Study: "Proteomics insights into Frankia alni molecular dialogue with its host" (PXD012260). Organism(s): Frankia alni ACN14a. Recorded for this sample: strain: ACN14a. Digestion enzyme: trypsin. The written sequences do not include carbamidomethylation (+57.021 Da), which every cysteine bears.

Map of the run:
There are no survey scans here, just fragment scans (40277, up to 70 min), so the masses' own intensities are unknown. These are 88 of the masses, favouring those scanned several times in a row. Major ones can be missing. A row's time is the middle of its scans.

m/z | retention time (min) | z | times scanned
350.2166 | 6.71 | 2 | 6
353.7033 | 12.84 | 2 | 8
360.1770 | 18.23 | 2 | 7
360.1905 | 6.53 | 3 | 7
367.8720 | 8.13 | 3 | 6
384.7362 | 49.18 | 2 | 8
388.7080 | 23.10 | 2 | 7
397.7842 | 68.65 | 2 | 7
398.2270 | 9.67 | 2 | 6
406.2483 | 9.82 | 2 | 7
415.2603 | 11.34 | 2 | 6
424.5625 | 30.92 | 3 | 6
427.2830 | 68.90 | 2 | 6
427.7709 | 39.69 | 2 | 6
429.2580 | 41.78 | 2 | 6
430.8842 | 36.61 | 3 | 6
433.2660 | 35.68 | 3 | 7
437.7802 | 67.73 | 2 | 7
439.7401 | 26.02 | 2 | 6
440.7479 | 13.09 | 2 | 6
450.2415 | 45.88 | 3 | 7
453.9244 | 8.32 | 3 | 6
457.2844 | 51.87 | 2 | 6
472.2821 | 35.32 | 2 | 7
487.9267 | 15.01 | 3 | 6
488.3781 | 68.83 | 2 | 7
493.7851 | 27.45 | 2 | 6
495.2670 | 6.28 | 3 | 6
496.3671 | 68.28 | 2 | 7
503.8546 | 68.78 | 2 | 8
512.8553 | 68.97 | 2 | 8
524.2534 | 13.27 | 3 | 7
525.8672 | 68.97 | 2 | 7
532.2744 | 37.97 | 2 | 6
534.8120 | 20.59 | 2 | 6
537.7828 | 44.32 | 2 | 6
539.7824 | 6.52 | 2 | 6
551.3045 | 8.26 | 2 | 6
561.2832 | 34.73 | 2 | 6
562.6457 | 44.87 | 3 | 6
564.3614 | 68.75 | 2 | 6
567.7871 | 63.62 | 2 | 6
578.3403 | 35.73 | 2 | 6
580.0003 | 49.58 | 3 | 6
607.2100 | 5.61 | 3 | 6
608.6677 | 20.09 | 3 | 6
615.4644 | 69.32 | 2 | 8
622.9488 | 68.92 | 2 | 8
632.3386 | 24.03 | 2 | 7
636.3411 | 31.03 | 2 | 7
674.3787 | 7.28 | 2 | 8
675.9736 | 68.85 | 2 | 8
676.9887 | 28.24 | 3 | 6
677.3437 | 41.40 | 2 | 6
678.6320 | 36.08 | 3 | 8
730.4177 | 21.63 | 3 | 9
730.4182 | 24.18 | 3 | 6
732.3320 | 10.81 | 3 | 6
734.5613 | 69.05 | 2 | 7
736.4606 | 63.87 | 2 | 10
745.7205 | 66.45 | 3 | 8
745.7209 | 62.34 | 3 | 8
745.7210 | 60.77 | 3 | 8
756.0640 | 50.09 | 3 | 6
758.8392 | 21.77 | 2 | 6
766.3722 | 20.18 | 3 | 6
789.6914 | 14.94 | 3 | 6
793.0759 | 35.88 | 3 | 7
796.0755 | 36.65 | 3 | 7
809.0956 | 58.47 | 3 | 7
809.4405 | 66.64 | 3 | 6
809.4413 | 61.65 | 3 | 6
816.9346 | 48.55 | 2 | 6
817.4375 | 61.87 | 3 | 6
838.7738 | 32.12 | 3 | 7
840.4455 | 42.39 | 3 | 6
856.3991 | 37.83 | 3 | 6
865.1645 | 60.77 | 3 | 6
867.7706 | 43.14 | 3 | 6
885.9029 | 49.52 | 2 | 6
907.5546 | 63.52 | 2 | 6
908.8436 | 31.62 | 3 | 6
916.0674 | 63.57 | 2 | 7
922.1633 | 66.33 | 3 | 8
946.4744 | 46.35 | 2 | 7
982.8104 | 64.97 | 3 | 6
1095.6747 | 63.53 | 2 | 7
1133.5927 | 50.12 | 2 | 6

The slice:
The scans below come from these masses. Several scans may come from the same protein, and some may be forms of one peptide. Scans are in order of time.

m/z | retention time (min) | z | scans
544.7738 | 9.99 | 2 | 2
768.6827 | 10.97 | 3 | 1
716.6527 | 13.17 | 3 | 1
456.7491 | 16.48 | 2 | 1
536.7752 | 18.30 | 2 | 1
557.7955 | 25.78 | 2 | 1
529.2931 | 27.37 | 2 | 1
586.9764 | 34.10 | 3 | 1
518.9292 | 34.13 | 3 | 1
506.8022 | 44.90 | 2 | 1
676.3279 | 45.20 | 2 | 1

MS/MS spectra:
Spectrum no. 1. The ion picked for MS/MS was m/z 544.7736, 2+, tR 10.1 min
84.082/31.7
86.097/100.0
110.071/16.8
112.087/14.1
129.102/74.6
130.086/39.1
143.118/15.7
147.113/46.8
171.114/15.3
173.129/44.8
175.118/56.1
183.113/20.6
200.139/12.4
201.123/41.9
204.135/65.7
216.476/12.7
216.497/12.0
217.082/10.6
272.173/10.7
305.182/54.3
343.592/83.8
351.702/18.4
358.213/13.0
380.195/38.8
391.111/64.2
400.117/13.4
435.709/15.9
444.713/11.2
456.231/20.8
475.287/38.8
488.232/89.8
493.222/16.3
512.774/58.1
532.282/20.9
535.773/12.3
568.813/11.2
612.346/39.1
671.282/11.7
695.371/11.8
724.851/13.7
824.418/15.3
Top candidate: LSEM[Oxidation]HAVTGK
ID confidence: 99%
Other possibilities: none
Protein: Aminotransferase (FRAAL0507, Q0RTB9)
Annotation:
* 84.082 = imm K-NH3
* 86.097 = imm L/I
* 110.071 = imm H
* 129.102 = y1-H2O
* 130.086 = y1-NH3
* 143.118 = int. AV-CO
* 147.113 = y1
* 171.114 = int. AV
* 173.129 = a2
* 183.113 = b2-H2O
* 201.123 = b2
* 204.135 = y2
* 217.082 = int. SE
* 305.182 = y3
* 380.195 = y7++
* 435.709 = y8-H2O++
* 444.713 = y8++
* 456.231 = y9-CH4SO++
* 475.287 = y5
* 488.232 = y9++
* 512.774 = precursor-CH4SO++
* 535.773 = precursor-H2O++
* 612.346 = y6

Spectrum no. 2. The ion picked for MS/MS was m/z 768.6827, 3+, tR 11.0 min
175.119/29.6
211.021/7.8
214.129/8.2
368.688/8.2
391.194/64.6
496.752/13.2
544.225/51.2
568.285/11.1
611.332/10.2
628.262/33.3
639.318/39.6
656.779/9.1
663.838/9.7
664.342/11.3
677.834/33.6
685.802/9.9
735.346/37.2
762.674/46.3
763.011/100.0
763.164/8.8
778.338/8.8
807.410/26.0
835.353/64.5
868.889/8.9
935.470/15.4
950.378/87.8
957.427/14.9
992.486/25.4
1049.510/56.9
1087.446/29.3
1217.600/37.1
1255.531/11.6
Top candidate: RGPAGEAPAQGGPAHDGGTGGDSER
ID confidence: 99%
Other possibilities: none
Protein: PSP1 C-terminal domain-containing protein (FRAAL6582, Q0RBI1)
Annotation:
* 175.119 = y1
* 214.129 = b2
* 368.688 = b8++
* 391.194 = y3
* 496.752 = b11++
* 544.225 = y11++
* 568.285 = b6
* 628.262 = y13++
* 639.318 = b7
* 656.779 = y14++
* 677.834 = b15++
* 735.346 = b16++
* 762.674 = precursor-H2O+++
* 763.011 = precursor-NH3+++
* 778.338 = y8
* 807.410 = b9
* 835.353 = y9
* 868.889 = y19++
* 935.470 = b10
* 950.378 = y10
* 957.427 = b22++
* 992.486 = b11
* 1049.510 = b12
* 1087.446 = y11
* 1217.600 = b14
* 1255.531 = y13

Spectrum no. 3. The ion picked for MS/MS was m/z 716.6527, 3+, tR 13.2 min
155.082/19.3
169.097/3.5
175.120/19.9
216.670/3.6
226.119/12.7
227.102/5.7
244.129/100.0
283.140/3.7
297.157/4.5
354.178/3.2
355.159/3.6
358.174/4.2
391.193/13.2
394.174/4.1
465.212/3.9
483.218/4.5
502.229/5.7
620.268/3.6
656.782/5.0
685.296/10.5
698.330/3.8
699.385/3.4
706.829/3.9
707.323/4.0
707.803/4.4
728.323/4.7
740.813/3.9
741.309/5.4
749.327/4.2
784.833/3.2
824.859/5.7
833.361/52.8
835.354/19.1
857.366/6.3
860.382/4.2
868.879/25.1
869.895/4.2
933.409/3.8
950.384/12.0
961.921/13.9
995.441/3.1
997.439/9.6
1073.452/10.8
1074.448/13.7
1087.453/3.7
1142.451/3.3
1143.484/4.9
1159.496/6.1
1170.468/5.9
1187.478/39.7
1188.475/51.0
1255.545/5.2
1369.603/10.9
Against scan 2, the neutral mass is about 156.09 Da lighter. Shared peaks include scan 2's y1, y3, y9, y10, y11, y13, y14++ and y19++. Shifted by that mass: that scan's b7 to 483.218 (b6 here).
Top candidate: GPAGEAPAQGGPAHDGGTGGDSER
ID confidence: 99%
Other possibilities: none
Protein: PSP1 C-terminal domain-containing protein (FRAAL6582, Q0RBI1)
Annotation:
* 155.082 = b2
* 169.097 = int. PA
* 175.120 = y1
* 226.119 = b3
* 283.140 = b4
* 297.157 = int. PAQ
* 354.178 = int. PAQG
* 391.193 = y3
* 394.174 = b5-H2O
* 465.212 = b6-H2O
* 483.218 = b6
* 620.268 = y6
* 656.782 = y14++
* 685.296 = y15++
* 740.813 = y16-NH3++
* 741.309 = y16-NH3++ iso1
* 749.327 = y16++
* 784.833 = y17++
* 824.859 = y18-NH3++
* 833.361 = y18++
* 835.354 = y9
* 860.382 = y19-NH3++
* 868.879 = y19++
* 933.409 = y20++
* 950.384 = y10
* 961.921 = y21++
* 997.439 = y22++
* 1087.453 = y11
* 1255.545 = y13
Probable second peptide in the scan: RDETPEESENPQ/2 at m/z 715.80, with y2 244.129, y3 358.174, b4 502.229, b6 728.323, b7 857.366, b10 1187.478

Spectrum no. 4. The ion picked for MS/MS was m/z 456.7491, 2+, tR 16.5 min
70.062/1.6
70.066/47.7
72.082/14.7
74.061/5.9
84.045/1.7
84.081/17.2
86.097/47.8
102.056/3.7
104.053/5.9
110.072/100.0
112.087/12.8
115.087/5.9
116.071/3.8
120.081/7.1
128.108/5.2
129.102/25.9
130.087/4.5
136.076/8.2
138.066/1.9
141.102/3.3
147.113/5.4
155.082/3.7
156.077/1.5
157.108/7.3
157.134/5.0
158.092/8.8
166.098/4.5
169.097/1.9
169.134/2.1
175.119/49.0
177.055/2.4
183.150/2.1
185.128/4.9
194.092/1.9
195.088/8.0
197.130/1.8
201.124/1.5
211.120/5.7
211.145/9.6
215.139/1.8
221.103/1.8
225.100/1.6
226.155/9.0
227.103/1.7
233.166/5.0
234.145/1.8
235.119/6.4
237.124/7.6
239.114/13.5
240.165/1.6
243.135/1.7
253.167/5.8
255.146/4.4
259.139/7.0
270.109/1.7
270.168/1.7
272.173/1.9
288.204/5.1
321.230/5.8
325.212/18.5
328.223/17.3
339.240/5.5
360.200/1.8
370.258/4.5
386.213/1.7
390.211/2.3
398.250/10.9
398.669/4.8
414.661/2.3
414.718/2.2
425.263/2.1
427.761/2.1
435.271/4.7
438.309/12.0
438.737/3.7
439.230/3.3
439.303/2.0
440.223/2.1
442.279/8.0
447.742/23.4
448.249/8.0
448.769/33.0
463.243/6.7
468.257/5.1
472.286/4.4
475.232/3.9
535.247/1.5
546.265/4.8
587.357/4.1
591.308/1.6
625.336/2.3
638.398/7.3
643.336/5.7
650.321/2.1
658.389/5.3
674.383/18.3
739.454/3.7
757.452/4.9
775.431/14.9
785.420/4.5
Top candidate: HTSGLLER
ID confidence: 95%
Other possibilities: none
Protein: AB hydrolase-1 domain-containing protein (FRAAL1126, Q0RRM7)
Annotation:
* 74.061 = imm T
* 84.045 = imm E-H2O
* 86.097 = imm L/I
* 102.056 = imm E
* 110.072 = imm H
* 112.087 = imm R-NH3
* 157.108 = y1-H2O
* 158.092 = y1-NH3
* 175.119 = y1
* 211.120 = a2
* 221.103 = b2-H2O
* 239.114 = b2
* 447.742 = precursor-H2O++
* 587.357 = y5
* 674.383 = y6
* 775.431 = y7

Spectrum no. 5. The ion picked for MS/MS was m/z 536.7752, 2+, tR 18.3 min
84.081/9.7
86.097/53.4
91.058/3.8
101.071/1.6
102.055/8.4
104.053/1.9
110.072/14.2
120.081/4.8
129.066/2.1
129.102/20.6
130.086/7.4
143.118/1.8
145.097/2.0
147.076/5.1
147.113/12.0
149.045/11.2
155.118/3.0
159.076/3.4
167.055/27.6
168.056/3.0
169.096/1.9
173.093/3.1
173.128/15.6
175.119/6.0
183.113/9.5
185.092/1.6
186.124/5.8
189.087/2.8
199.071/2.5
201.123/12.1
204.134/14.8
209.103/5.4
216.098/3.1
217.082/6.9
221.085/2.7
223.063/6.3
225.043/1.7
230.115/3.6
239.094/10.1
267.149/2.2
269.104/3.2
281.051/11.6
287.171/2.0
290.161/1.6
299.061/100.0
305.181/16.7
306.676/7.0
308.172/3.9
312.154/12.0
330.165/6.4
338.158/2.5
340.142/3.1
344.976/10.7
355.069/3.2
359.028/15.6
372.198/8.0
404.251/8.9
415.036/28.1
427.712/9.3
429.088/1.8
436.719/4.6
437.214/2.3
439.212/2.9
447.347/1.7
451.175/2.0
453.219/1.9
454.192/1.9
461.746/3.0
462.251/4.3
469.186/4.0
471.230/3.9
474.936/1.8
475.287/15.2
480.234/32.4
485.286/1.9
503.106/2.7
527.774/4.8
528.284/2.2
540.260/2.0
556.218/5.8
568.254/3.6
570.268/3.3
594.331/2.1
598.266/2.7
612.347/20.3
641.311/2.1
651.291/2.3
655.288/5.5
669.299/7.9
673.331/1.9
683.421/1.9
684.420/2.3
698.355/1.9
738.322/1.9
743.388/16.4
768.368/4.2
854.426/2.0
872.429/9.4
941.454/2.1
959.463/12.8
Compared with scan 1, this peptide measures about 16.00 Da lighter. Shared peaks include scan 1's b2, y1, y2, y3, y5 and y6. Shifted by that mass, divided by the ion's charge: scan 1's y7++ to 372.198, y8++ to 436.719, y9++ to 480.234.
Top candidate: LSEMHAVTGK
ID confidence: 99%
Other possibilities: none
Protein: Aminotransferase (FRAAL0507, Q0RTB9)
Annotation:
* 84.081 = imm K-NH3
* 86.097 = imm L/I
* 102.055 = imm E
* 104.053 = imm M
* 110.072 = imm H
* 129.102 = y1-H2O
* 130.086 = y1-NH3
* 147.113 = y1
* 159.076 = int. TG
* 173.128 = a2
* 183.113 = b2-H2O
* 186.124 = y2-H2O
* 189.087 = int. SE-CO
* 199.071 = int. SE-H2O
* 201.123 = b2
* 204.134 = y2
* 209.103 = int. HA
* 217.082 = int. SE
* 269.104 = int. MH
* 287.171 = y3-H2O
* 305.181 = y3
* 306.676 = y6++
* 308.172 = int. HAV
* 312.154 = b3-H2O
* 330.165 = b3
* 340.142 = int. MHA
* 372.198 = y7++
* 404.251 = y4
* 427.712 = y8-H2O++
* 436.719 = y8++
* 439.212 = int. MHAV
* 469.186 = int. EMHA
* 471.230 = y9-H2O++
* 475.287 = y5
* 480.234 = y9++
* 527.774 = precursor-H2O++
* 570.268 = a5
* 594.331 = y6-H2O
* 598.266 = b5
* 612.347 = y6
* 641.311 = a6
* 651.291 = b6-H2O
* 669.299 = b6
* 743.388 = y7
* 768.368 = b7
* 854.426 = y8-H2O
* 872.429 = y8
* 941.454 = y9-H2O
* 959.463 = y9

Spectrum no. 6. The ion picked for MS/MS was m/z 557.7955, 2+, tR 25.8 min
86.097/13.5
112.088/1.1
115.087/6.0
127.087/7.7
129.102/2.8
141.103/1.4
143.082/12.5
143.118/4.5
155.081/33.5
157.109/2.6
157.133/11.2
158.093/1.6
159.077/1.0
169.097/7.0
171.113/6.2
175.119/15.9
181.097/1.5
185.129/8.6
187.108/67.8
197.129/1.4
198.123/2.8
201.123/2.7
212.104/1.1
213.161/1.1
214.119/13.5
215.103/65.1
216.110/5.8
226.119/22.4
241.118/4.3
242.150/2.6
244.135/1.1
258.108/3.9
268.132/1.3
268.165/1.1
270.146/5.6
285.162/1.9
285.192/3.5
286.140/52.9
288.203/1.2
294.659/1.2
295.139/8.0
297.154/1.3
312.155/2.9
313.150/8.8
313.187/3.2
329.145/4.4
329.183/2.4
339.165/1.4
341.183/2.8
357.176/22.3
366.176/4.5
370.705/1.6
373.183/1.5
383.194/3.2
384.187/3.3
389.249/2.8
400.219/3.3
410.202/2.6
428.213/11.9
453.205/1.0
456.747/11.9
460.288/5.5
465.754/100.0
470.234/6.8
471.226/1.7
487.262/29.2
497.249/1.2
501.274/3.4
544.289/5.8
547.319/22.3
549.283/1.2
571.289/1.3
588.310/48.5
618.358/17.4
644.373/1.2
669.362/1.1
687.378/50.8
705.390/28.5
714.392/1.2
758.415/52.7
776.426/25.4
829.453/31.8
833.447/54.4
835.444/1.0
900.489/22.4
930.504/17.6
Top candidate: DVAAAVTPNTR
ID confidence: 99%
Other possibilities: none
Protein: Aminotransferase (FRAAL0507, Q0RTB9)
Annotation:
* 112.088 = imm R-NH3
* 115.087 = int. AA-CO
* 143.082 = int. AA
* 143.118 = int. VA-CO
* 157.109 = y1-H2O
* 158.093 = y1-NH3
* 171.113 = int. VA
* 175.119 = y1
* 187.108 = a2
* 201.123 = int. VT
* 212.104 = int. PN
* 214.119 = int. AAA
* 215.103 = b2
* 242.150 = int. VAA
* 268.132 = b3-H2O
* 286.140 = b3
* 294.659 = y5++
* 295.139 = int. TPN-H2O
* 313.150 = int. TPN
* 313.187 = int. VAAA
* 329.183 = a4
* 339.165 = b4-H2O
* 357.176 = b4
* 370.705 = y7-H2O++
* 373.183 = y3-NH3
* 400.219 = a5
* 410.202 = b5-H2O
* 428.213 = b5
* 470.234 = y4-NH3
* 487.262 = y4
* 549.283 = precursor-NH3++
* 571.289 = y5-NH3
* 588.310 = y5
* 669.362 = y6-H2O
* 687.378 = y6
* 758.415 = y7
* 829.453 = y8
* 900.489 = y9
Probable second peptide in the scan: LAPGASASATLR/2 at m/z 557.81, with b2 185.129, y2 288.203, y3 389.249, y4 460.288, y5 547.319, y6 618.358, y7 705.390, y8 776.426, y9 833.447, y10 930.504

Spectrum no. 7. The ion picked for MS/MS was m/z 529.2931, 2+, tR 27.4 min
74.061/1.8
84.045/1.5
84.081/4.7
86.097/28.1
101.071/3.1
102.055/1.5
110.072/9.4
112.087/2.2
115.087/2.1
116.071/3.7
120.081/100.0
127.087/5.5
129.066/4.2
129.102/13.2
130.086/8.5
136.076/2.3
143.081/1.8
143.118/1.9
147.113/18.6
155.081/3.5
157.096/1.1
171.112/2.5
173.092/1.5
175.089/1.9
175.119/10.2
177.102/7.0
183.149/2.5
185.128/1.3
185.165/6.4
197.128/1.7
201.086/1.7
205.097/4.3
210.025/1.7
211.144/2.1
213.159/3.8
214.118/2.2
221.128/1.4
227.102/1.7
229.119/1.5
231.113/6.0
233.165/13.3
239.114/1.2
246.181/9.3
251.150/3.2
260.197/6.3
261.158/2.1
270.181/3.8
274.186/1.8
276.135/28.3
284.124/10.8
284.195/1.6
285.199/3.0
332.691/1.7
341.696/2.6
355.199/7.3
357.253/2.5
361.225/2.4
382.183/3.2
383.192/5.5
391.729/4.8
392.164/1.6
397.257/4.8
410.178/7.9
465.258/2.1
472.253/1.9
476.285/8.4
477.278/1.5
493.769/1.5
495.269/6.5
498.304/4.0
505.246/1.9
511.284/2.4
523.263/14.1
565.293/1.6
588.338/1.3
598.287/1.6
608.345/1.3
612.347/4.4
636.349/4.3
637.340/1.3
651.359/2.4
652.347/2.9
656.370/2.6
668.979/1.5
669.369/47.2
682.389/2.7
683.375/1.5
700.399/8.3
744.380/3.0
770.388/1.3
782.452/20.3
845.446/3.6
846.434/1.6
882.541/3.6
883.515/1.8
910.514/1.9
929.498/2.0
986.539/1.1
Top candidate: AGFLGNTHIK
ID confidence: 99%
Other possibilities: none
Protein: Aminotransferase (FRAAL0507, Q0RTB9)
Annotation:
* 74.061 = imm T
* 84.081 = imm K-NH3
* 86.097 = imm L/I
* 101.071 = a2
* 110.072 = imm H
* 120.081 = imm F
* 129.066 = b2
* 129.102 = y1-H2O
* 130.086 = y1-NH3
* 143.118 = int. LG-CO
* 147.113 = y1
* 171.112 = int. LG
* 177.102 = int. GF-CO
* 205.097 = int. GF
* 233.165 = int. FL-CO
* 239.114 = int. TH
* 251.150 = int. HI
* 260.197 = y2
* 261.158 = int. FL
* 276.135 = b3
* 391.729 = y7++
* 397.257 = y3
* 410.178 = int. GNTH
* 498.304 = y4
* 612.347 = y5
* 651.359 = y6-H2O
* 652.347 = y6-NH3
* 669.369 = y6
* 782.452 = y7
* 986.539 = y9

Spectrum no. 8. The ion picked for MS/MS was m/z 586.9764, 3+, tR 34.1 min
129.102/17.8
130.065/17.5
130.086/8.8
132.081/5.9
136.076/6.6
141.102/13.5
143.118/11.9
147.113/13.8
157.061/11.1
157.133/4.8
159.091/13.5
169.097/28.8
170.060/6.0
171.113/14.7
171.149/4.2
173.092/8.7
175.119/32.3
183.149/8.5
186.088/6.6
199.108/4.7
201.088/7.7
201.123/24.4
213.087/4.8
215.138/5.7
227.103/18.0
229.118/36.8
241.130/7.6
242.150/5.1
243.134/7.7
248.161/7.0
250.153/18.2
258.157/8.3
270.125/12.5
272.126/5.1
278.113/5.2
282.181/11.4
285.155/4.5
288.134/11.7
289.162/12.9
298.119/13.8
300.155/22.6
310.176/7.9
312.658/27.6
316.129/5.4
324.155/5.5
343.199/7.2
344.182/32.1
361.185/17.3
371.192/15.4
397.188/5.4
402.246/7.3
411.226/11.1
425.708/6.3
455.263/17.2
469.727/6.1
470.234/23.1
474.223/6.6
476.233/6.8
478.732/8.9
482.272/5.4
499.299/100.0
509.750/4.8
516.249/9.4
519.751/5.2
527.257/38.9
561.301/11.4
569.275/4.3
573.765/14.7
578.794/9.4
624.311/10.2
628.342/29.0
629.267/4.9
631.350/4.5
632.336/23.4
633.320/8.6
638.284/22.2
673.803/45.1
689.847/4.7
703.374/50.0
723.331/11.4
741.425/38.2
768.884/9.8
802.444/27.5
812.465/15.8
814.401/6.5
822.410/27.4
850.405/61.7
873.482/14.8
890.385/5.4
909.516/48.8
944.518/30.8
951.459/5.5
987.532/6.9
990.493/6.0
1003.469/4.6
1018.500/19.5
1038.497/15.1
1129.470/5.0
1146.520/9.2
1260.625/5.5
Top candidate: TRPDGPPEPALEPIGGR
ID confidence: 99%
Other possibilities: none
Protein: AB hydrolase-1 domain-containing protein (FRAAL1126, Q0RRM7)
Annotation:
* 175.119 = y1
* 241.130 = b2-NH3
* 250.153 = y5++
* 258.157 = b2
* 282.181 = int. PAL
* 289.162 = y3
* 312.658 = b6++
* 324.155 = int. PPE
* 361.185 = b7++
* 402.246 = y4
* 411.226 = int. EPAL
* 425.708 = b8++
* 455.263 = y9++
* 470.234 = b4
* 482.272 = y5-NH3
* 499.299 = y5
* 509.750 = b10++
* 527.257 = b5
* 624.311 = b6
* 628.342 = y6
* 741.425 = y7
* 812.465 = y8
* 822.410 = a8
* 850.405 = b8
* 909.516 = y9
* 1018.500 = b10
* 1260.625 = b12
Probable second peptide in the scan: VEAAVAASLADR/2 at m/z 586.82, with b2 229.118, b3 300.155, b4 371.192, y5 561.301, y6 632.336, y7 703.374, y8 802.444, y9 873.482, y10 944.518

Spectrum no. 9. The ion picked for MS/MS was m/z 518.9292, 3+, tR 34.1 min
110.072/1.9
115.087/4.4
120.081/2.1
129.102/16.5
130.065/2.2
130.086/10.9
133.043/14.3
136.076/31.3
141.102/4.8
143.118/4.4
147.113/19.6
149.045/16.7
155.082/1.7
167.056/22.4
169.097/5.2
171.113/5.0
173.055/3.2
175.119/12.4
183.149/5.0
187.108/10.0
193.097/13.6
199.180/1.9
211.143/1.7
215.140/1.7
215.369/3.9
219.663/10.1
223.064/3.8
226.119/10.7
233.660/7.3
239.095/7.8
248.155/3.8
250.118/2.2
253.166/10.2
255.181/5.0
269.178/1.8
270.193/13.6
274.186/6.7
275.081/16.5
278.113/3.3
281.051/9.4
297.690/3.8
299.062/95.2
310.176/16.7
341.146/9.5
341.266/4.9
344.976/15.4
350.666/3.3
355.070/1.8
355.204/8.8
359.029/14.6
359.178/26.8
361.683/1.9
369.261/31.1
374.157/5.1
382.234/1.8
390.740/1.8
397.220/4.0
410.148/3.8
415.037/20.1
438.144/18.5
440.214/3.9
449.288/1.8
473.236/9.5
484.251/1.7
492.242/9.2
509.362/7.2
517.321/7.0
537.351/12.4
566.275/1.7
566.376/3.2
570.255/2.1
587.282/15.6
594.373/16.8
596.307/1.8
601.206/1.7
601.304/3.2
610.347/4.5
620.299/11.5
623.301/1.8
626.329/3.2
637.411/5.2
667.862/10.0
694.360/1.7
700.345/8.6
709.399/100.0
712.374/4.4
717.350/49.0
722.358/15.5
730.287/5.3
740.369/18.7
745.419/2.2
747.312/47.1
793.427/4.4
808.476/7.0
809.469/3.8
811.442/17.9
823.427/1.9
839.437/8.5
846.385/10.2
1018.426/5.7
Top candidate: LRVPAGDVCNYYK
ID confidence: 99%
Other possibilities: none
Protein: Aminotransferase (FRAAL0507, Q0RTB9)
Annotation:
* 129.102 = y1-H2O
* 130.086 = y1-NH3
* 133.043 = imm C(cam)
* 136.076 = imm Y
* 147.113 = y1
* 226.119 = int. PAG
* 233.660 = b4++
* 253.166 = b2-NH3
* 269.178 = b5++
* 270.193 = b2
* 297.690 = b6++
* 310.176 = y2
* 341.146 = int. PAGD
* 341.266 = a3
* 355.204 = b7++
* 369.261 = b3
* 374.157 = y5++
* 438.144 = int. CNY
* 440.214 = int. PAGDV
* 449.288 = b4-NH3
* 473.236 = y3
* 537.351 = b5
* 566.376 = a6
* 570.255 = y4-NH3
* 587.282 = y4
* 594.373 = b6
* 601.206 = int. CNYY
* 623.301 = b11++
* 709.399 = b7
* 730.287 = y5-NH3
* 747.312 = y5
* 808.476 = b8
* 846.385 = y6
* 1018.426 = y8

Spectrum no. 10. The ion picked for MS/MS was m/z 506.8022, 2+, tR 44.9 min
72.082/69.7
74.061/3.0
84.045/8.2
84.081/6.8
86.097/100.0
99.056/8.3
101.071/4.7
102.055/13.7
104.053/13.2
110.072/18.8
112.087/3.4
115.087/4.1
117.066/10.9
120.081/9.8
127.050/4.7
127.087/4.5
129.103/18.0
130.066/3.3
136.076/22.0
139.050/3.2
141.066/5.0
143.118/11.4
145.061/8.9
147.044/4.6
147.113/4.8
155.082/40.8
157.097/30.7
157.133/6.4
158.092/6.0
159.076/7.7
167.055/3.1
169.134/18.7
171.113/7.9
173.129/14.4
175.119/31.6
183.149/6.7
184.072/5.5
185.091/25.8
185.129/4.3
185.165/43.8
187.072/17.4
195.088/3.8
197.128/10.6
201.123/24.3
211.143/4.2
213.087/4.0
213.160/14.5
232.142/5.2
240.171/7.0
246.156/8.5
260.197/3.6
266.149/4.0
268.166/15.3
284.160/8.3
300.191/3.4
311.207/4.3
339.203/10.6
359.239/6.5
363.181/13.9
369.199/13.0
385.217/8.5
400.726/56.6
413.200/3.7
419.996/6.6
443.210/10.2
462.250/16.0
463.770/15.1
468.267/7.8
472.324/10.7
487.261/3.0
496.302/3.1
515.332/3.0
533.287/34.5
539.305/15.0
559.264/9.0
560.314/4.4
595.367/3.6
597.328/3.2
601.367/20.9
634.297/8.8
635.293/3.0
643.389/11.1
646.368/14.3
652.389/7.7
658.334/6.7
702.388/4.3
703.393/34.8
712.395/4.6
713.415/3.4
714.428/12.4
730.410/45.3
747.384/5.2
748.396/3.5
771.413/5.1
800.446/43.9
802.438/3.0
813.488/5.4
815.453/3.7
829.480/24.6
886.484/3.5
Top candidate: VLPGIAVGMR
ID confidence: 99%
Other possibilities: none
Protein: AB hydrolase-1 domain-containing protein (FRAAL1126, Q0RRM7)
Annotation:
* 72.082 = imm V
* 86.097 = imm L/I
* 104.053 = imm M
* 112.087 = imm R-NH3
* 158.092 = y1-NH3
* 175.119 = y1
* 185.165 = a2
* 213.160 = b2
* 268.166 = int. LPG
* 339.203 = int. PGIA
* 363.181 = y3
* 400.726 = y8++
* 462.250 = y4
* 533.287 = y5
* 646.368 = y6
* 703.393 = y7
* 800.446 = y8
Probable second peptide in the scan: SPVEELLAR/2 at m/z 507.28, with b2 185.091, y2 246.156, b3 284.160, y3 359.239, b4 413.200, y4 472.324, y5 601.367, y6 730.410, y7 829.480

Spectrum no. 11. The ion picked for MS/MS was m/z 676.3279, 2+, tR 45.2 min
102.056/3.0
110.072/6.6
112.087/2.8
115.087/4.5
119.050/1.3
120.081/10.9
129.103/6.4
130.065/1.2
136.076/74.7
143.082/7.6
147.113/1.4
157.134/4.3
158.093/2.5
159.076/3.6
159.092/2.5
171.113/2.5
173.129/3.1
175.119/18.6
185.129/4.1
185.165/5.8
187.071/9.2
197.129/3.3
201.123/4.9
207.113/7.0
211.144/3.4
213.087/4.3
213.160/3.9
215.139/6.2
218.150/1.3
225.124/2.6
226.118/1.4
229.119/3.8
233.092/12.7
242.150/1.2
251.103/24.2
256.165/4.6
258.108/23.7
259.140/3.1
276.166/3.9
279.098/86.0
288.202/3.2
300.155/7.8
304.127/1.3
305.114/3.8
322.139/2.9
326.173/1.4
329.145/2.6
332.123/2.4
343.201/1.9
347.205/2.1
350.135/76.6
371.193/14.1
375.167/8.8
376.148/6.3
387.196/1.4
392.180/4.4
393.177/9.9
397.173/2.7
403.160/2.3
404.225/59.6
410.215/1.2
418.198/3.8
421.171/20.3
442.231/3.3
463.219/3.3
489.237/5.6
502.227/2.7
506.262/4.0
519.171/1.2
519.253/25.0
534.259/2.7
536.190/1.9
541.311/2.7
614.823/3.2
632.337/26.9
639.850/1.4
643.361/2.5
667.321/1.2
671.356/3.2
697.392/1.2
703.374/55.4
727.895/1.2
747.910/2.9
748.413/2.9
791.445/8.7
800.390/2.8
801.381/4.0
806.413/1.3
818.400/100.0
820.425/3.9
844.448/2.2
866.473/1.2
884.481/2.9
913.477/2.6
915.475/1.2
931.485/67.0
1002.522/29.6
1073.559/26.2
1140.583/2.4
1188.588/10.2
Top candidate: YDAALDALDGATR
ID confidence: 99%
Other possibilities: none
Protein: Aminotransferase (FRAAL0507, Q0RTB9)
Annotation:
* 112.087 = imm R-NH3
* 115.087 = int. AA-CO
* 136.076 = imm Y
* 143.082 = int. AA
* 157.134 = int. AL-CO
* 158.093 = y1-NH3
* 159.076 = int. DA-CO
* 175.119 = y1
* 185.129 = int. AL
* 187.071 = int. DA
* 201.123 = int. LD-CO
* 229.119 = int. LD
* 251.103 = a2
* 256.165 = int. AAL
* 258.108 = int. DAA
* 259.140 = y2-NH3
* 276.166 = y2
* 279.098 = b2
* 300.155 = int. ALD
* 322.139 = a3
* 332.123 = b3-H2O
* 347.205 = y3
* 350.135 = b3
* 371.193 = int. DAAL
* 387.196 = y4-NH3
* 393.177 = a4
* 403.160 = b4-H2O
* 404.225 = y4
* 421.171 = b4
* 502.227 = y5-NH3
* 506.262 = a5
* 519.253 = y5
* 534.259 = b5
* 632.337 = y6
* 667.321 = precursor-H2O++
* 703.374 = y7
* 800.390 = y8-H2O
* 801.381 = y8-NH3
* 818.400 = y8
* 913.477 = y9-H2O
* 931.485 = y9
* 1002.522 = y10
* 1073.559 = y11
* 1188.588 = y12

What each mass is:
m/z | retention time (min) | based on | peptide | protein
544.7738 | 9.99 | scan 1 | LSEM[Oxidation]HAVTGK | Aminotransferase (Q0RTB9)
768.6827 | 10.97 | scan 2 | RGPAGEAPAQGGPAHDGGTGGDSER | PSP1 C-terminal domain-containing protein (Q0RBI1)
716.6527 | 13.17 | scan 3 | GPAGEAPAQGGPAHDGGTGGDSER | PSP1 C-terminal domain-containing protein (Q0RBI1)
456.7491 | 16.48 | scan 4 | HTSGLLER | AB hydrolase-1 domain-containing protein (Q0RRM7)
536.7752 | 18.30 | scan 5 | LSEMHAVTGK | Aminotransferase (Q0RTB9)
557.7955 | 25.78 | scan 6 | DVAAAVTPNTR | Aminotransferase (Q0RTB9)
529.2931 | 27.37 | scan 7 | AGFLGNTHIK | Aminotransferase (Q0RTB9)
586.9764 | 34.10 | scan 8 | TRPDGPPEPALEPIGGR | AB hydrolase-1 domain-containing protein (Q0RRM7)
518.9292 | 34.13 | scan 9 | LRVPAGDVCNYYK | Aminotransferase (Q0RTB9)
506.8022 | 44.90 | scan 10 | VLPGIAVGMR | AB hydrolase-1 domain-containing protein (Q0RRM7)
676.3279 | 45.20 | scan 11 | YDAALDALDGATR | Aminotransferase (Q0RTB9)

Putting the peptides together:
- Scans 1, 5, 6, 7, 9 and 11: 5 peptides of Aminotransferase (FRAAL0507, Q0RTB9). These scans cover residues 114-124, 215-224, 231-240 and 260-285 of its 376 residues.
- Scans 2 and 3: 2 peptides of PSP1 C-terminal domain-containing protein (FRAAL6582, Q0RBI1). These scans cover residues 347-371 of its 382 residues.
- Scans 4, 8 and 10: 3 peptides of AB hydrolase-1 domain-containing protein (FRAAL1126, Q0RRM7). These scans cover residues 22-38 and 189-206 of its 380 residues.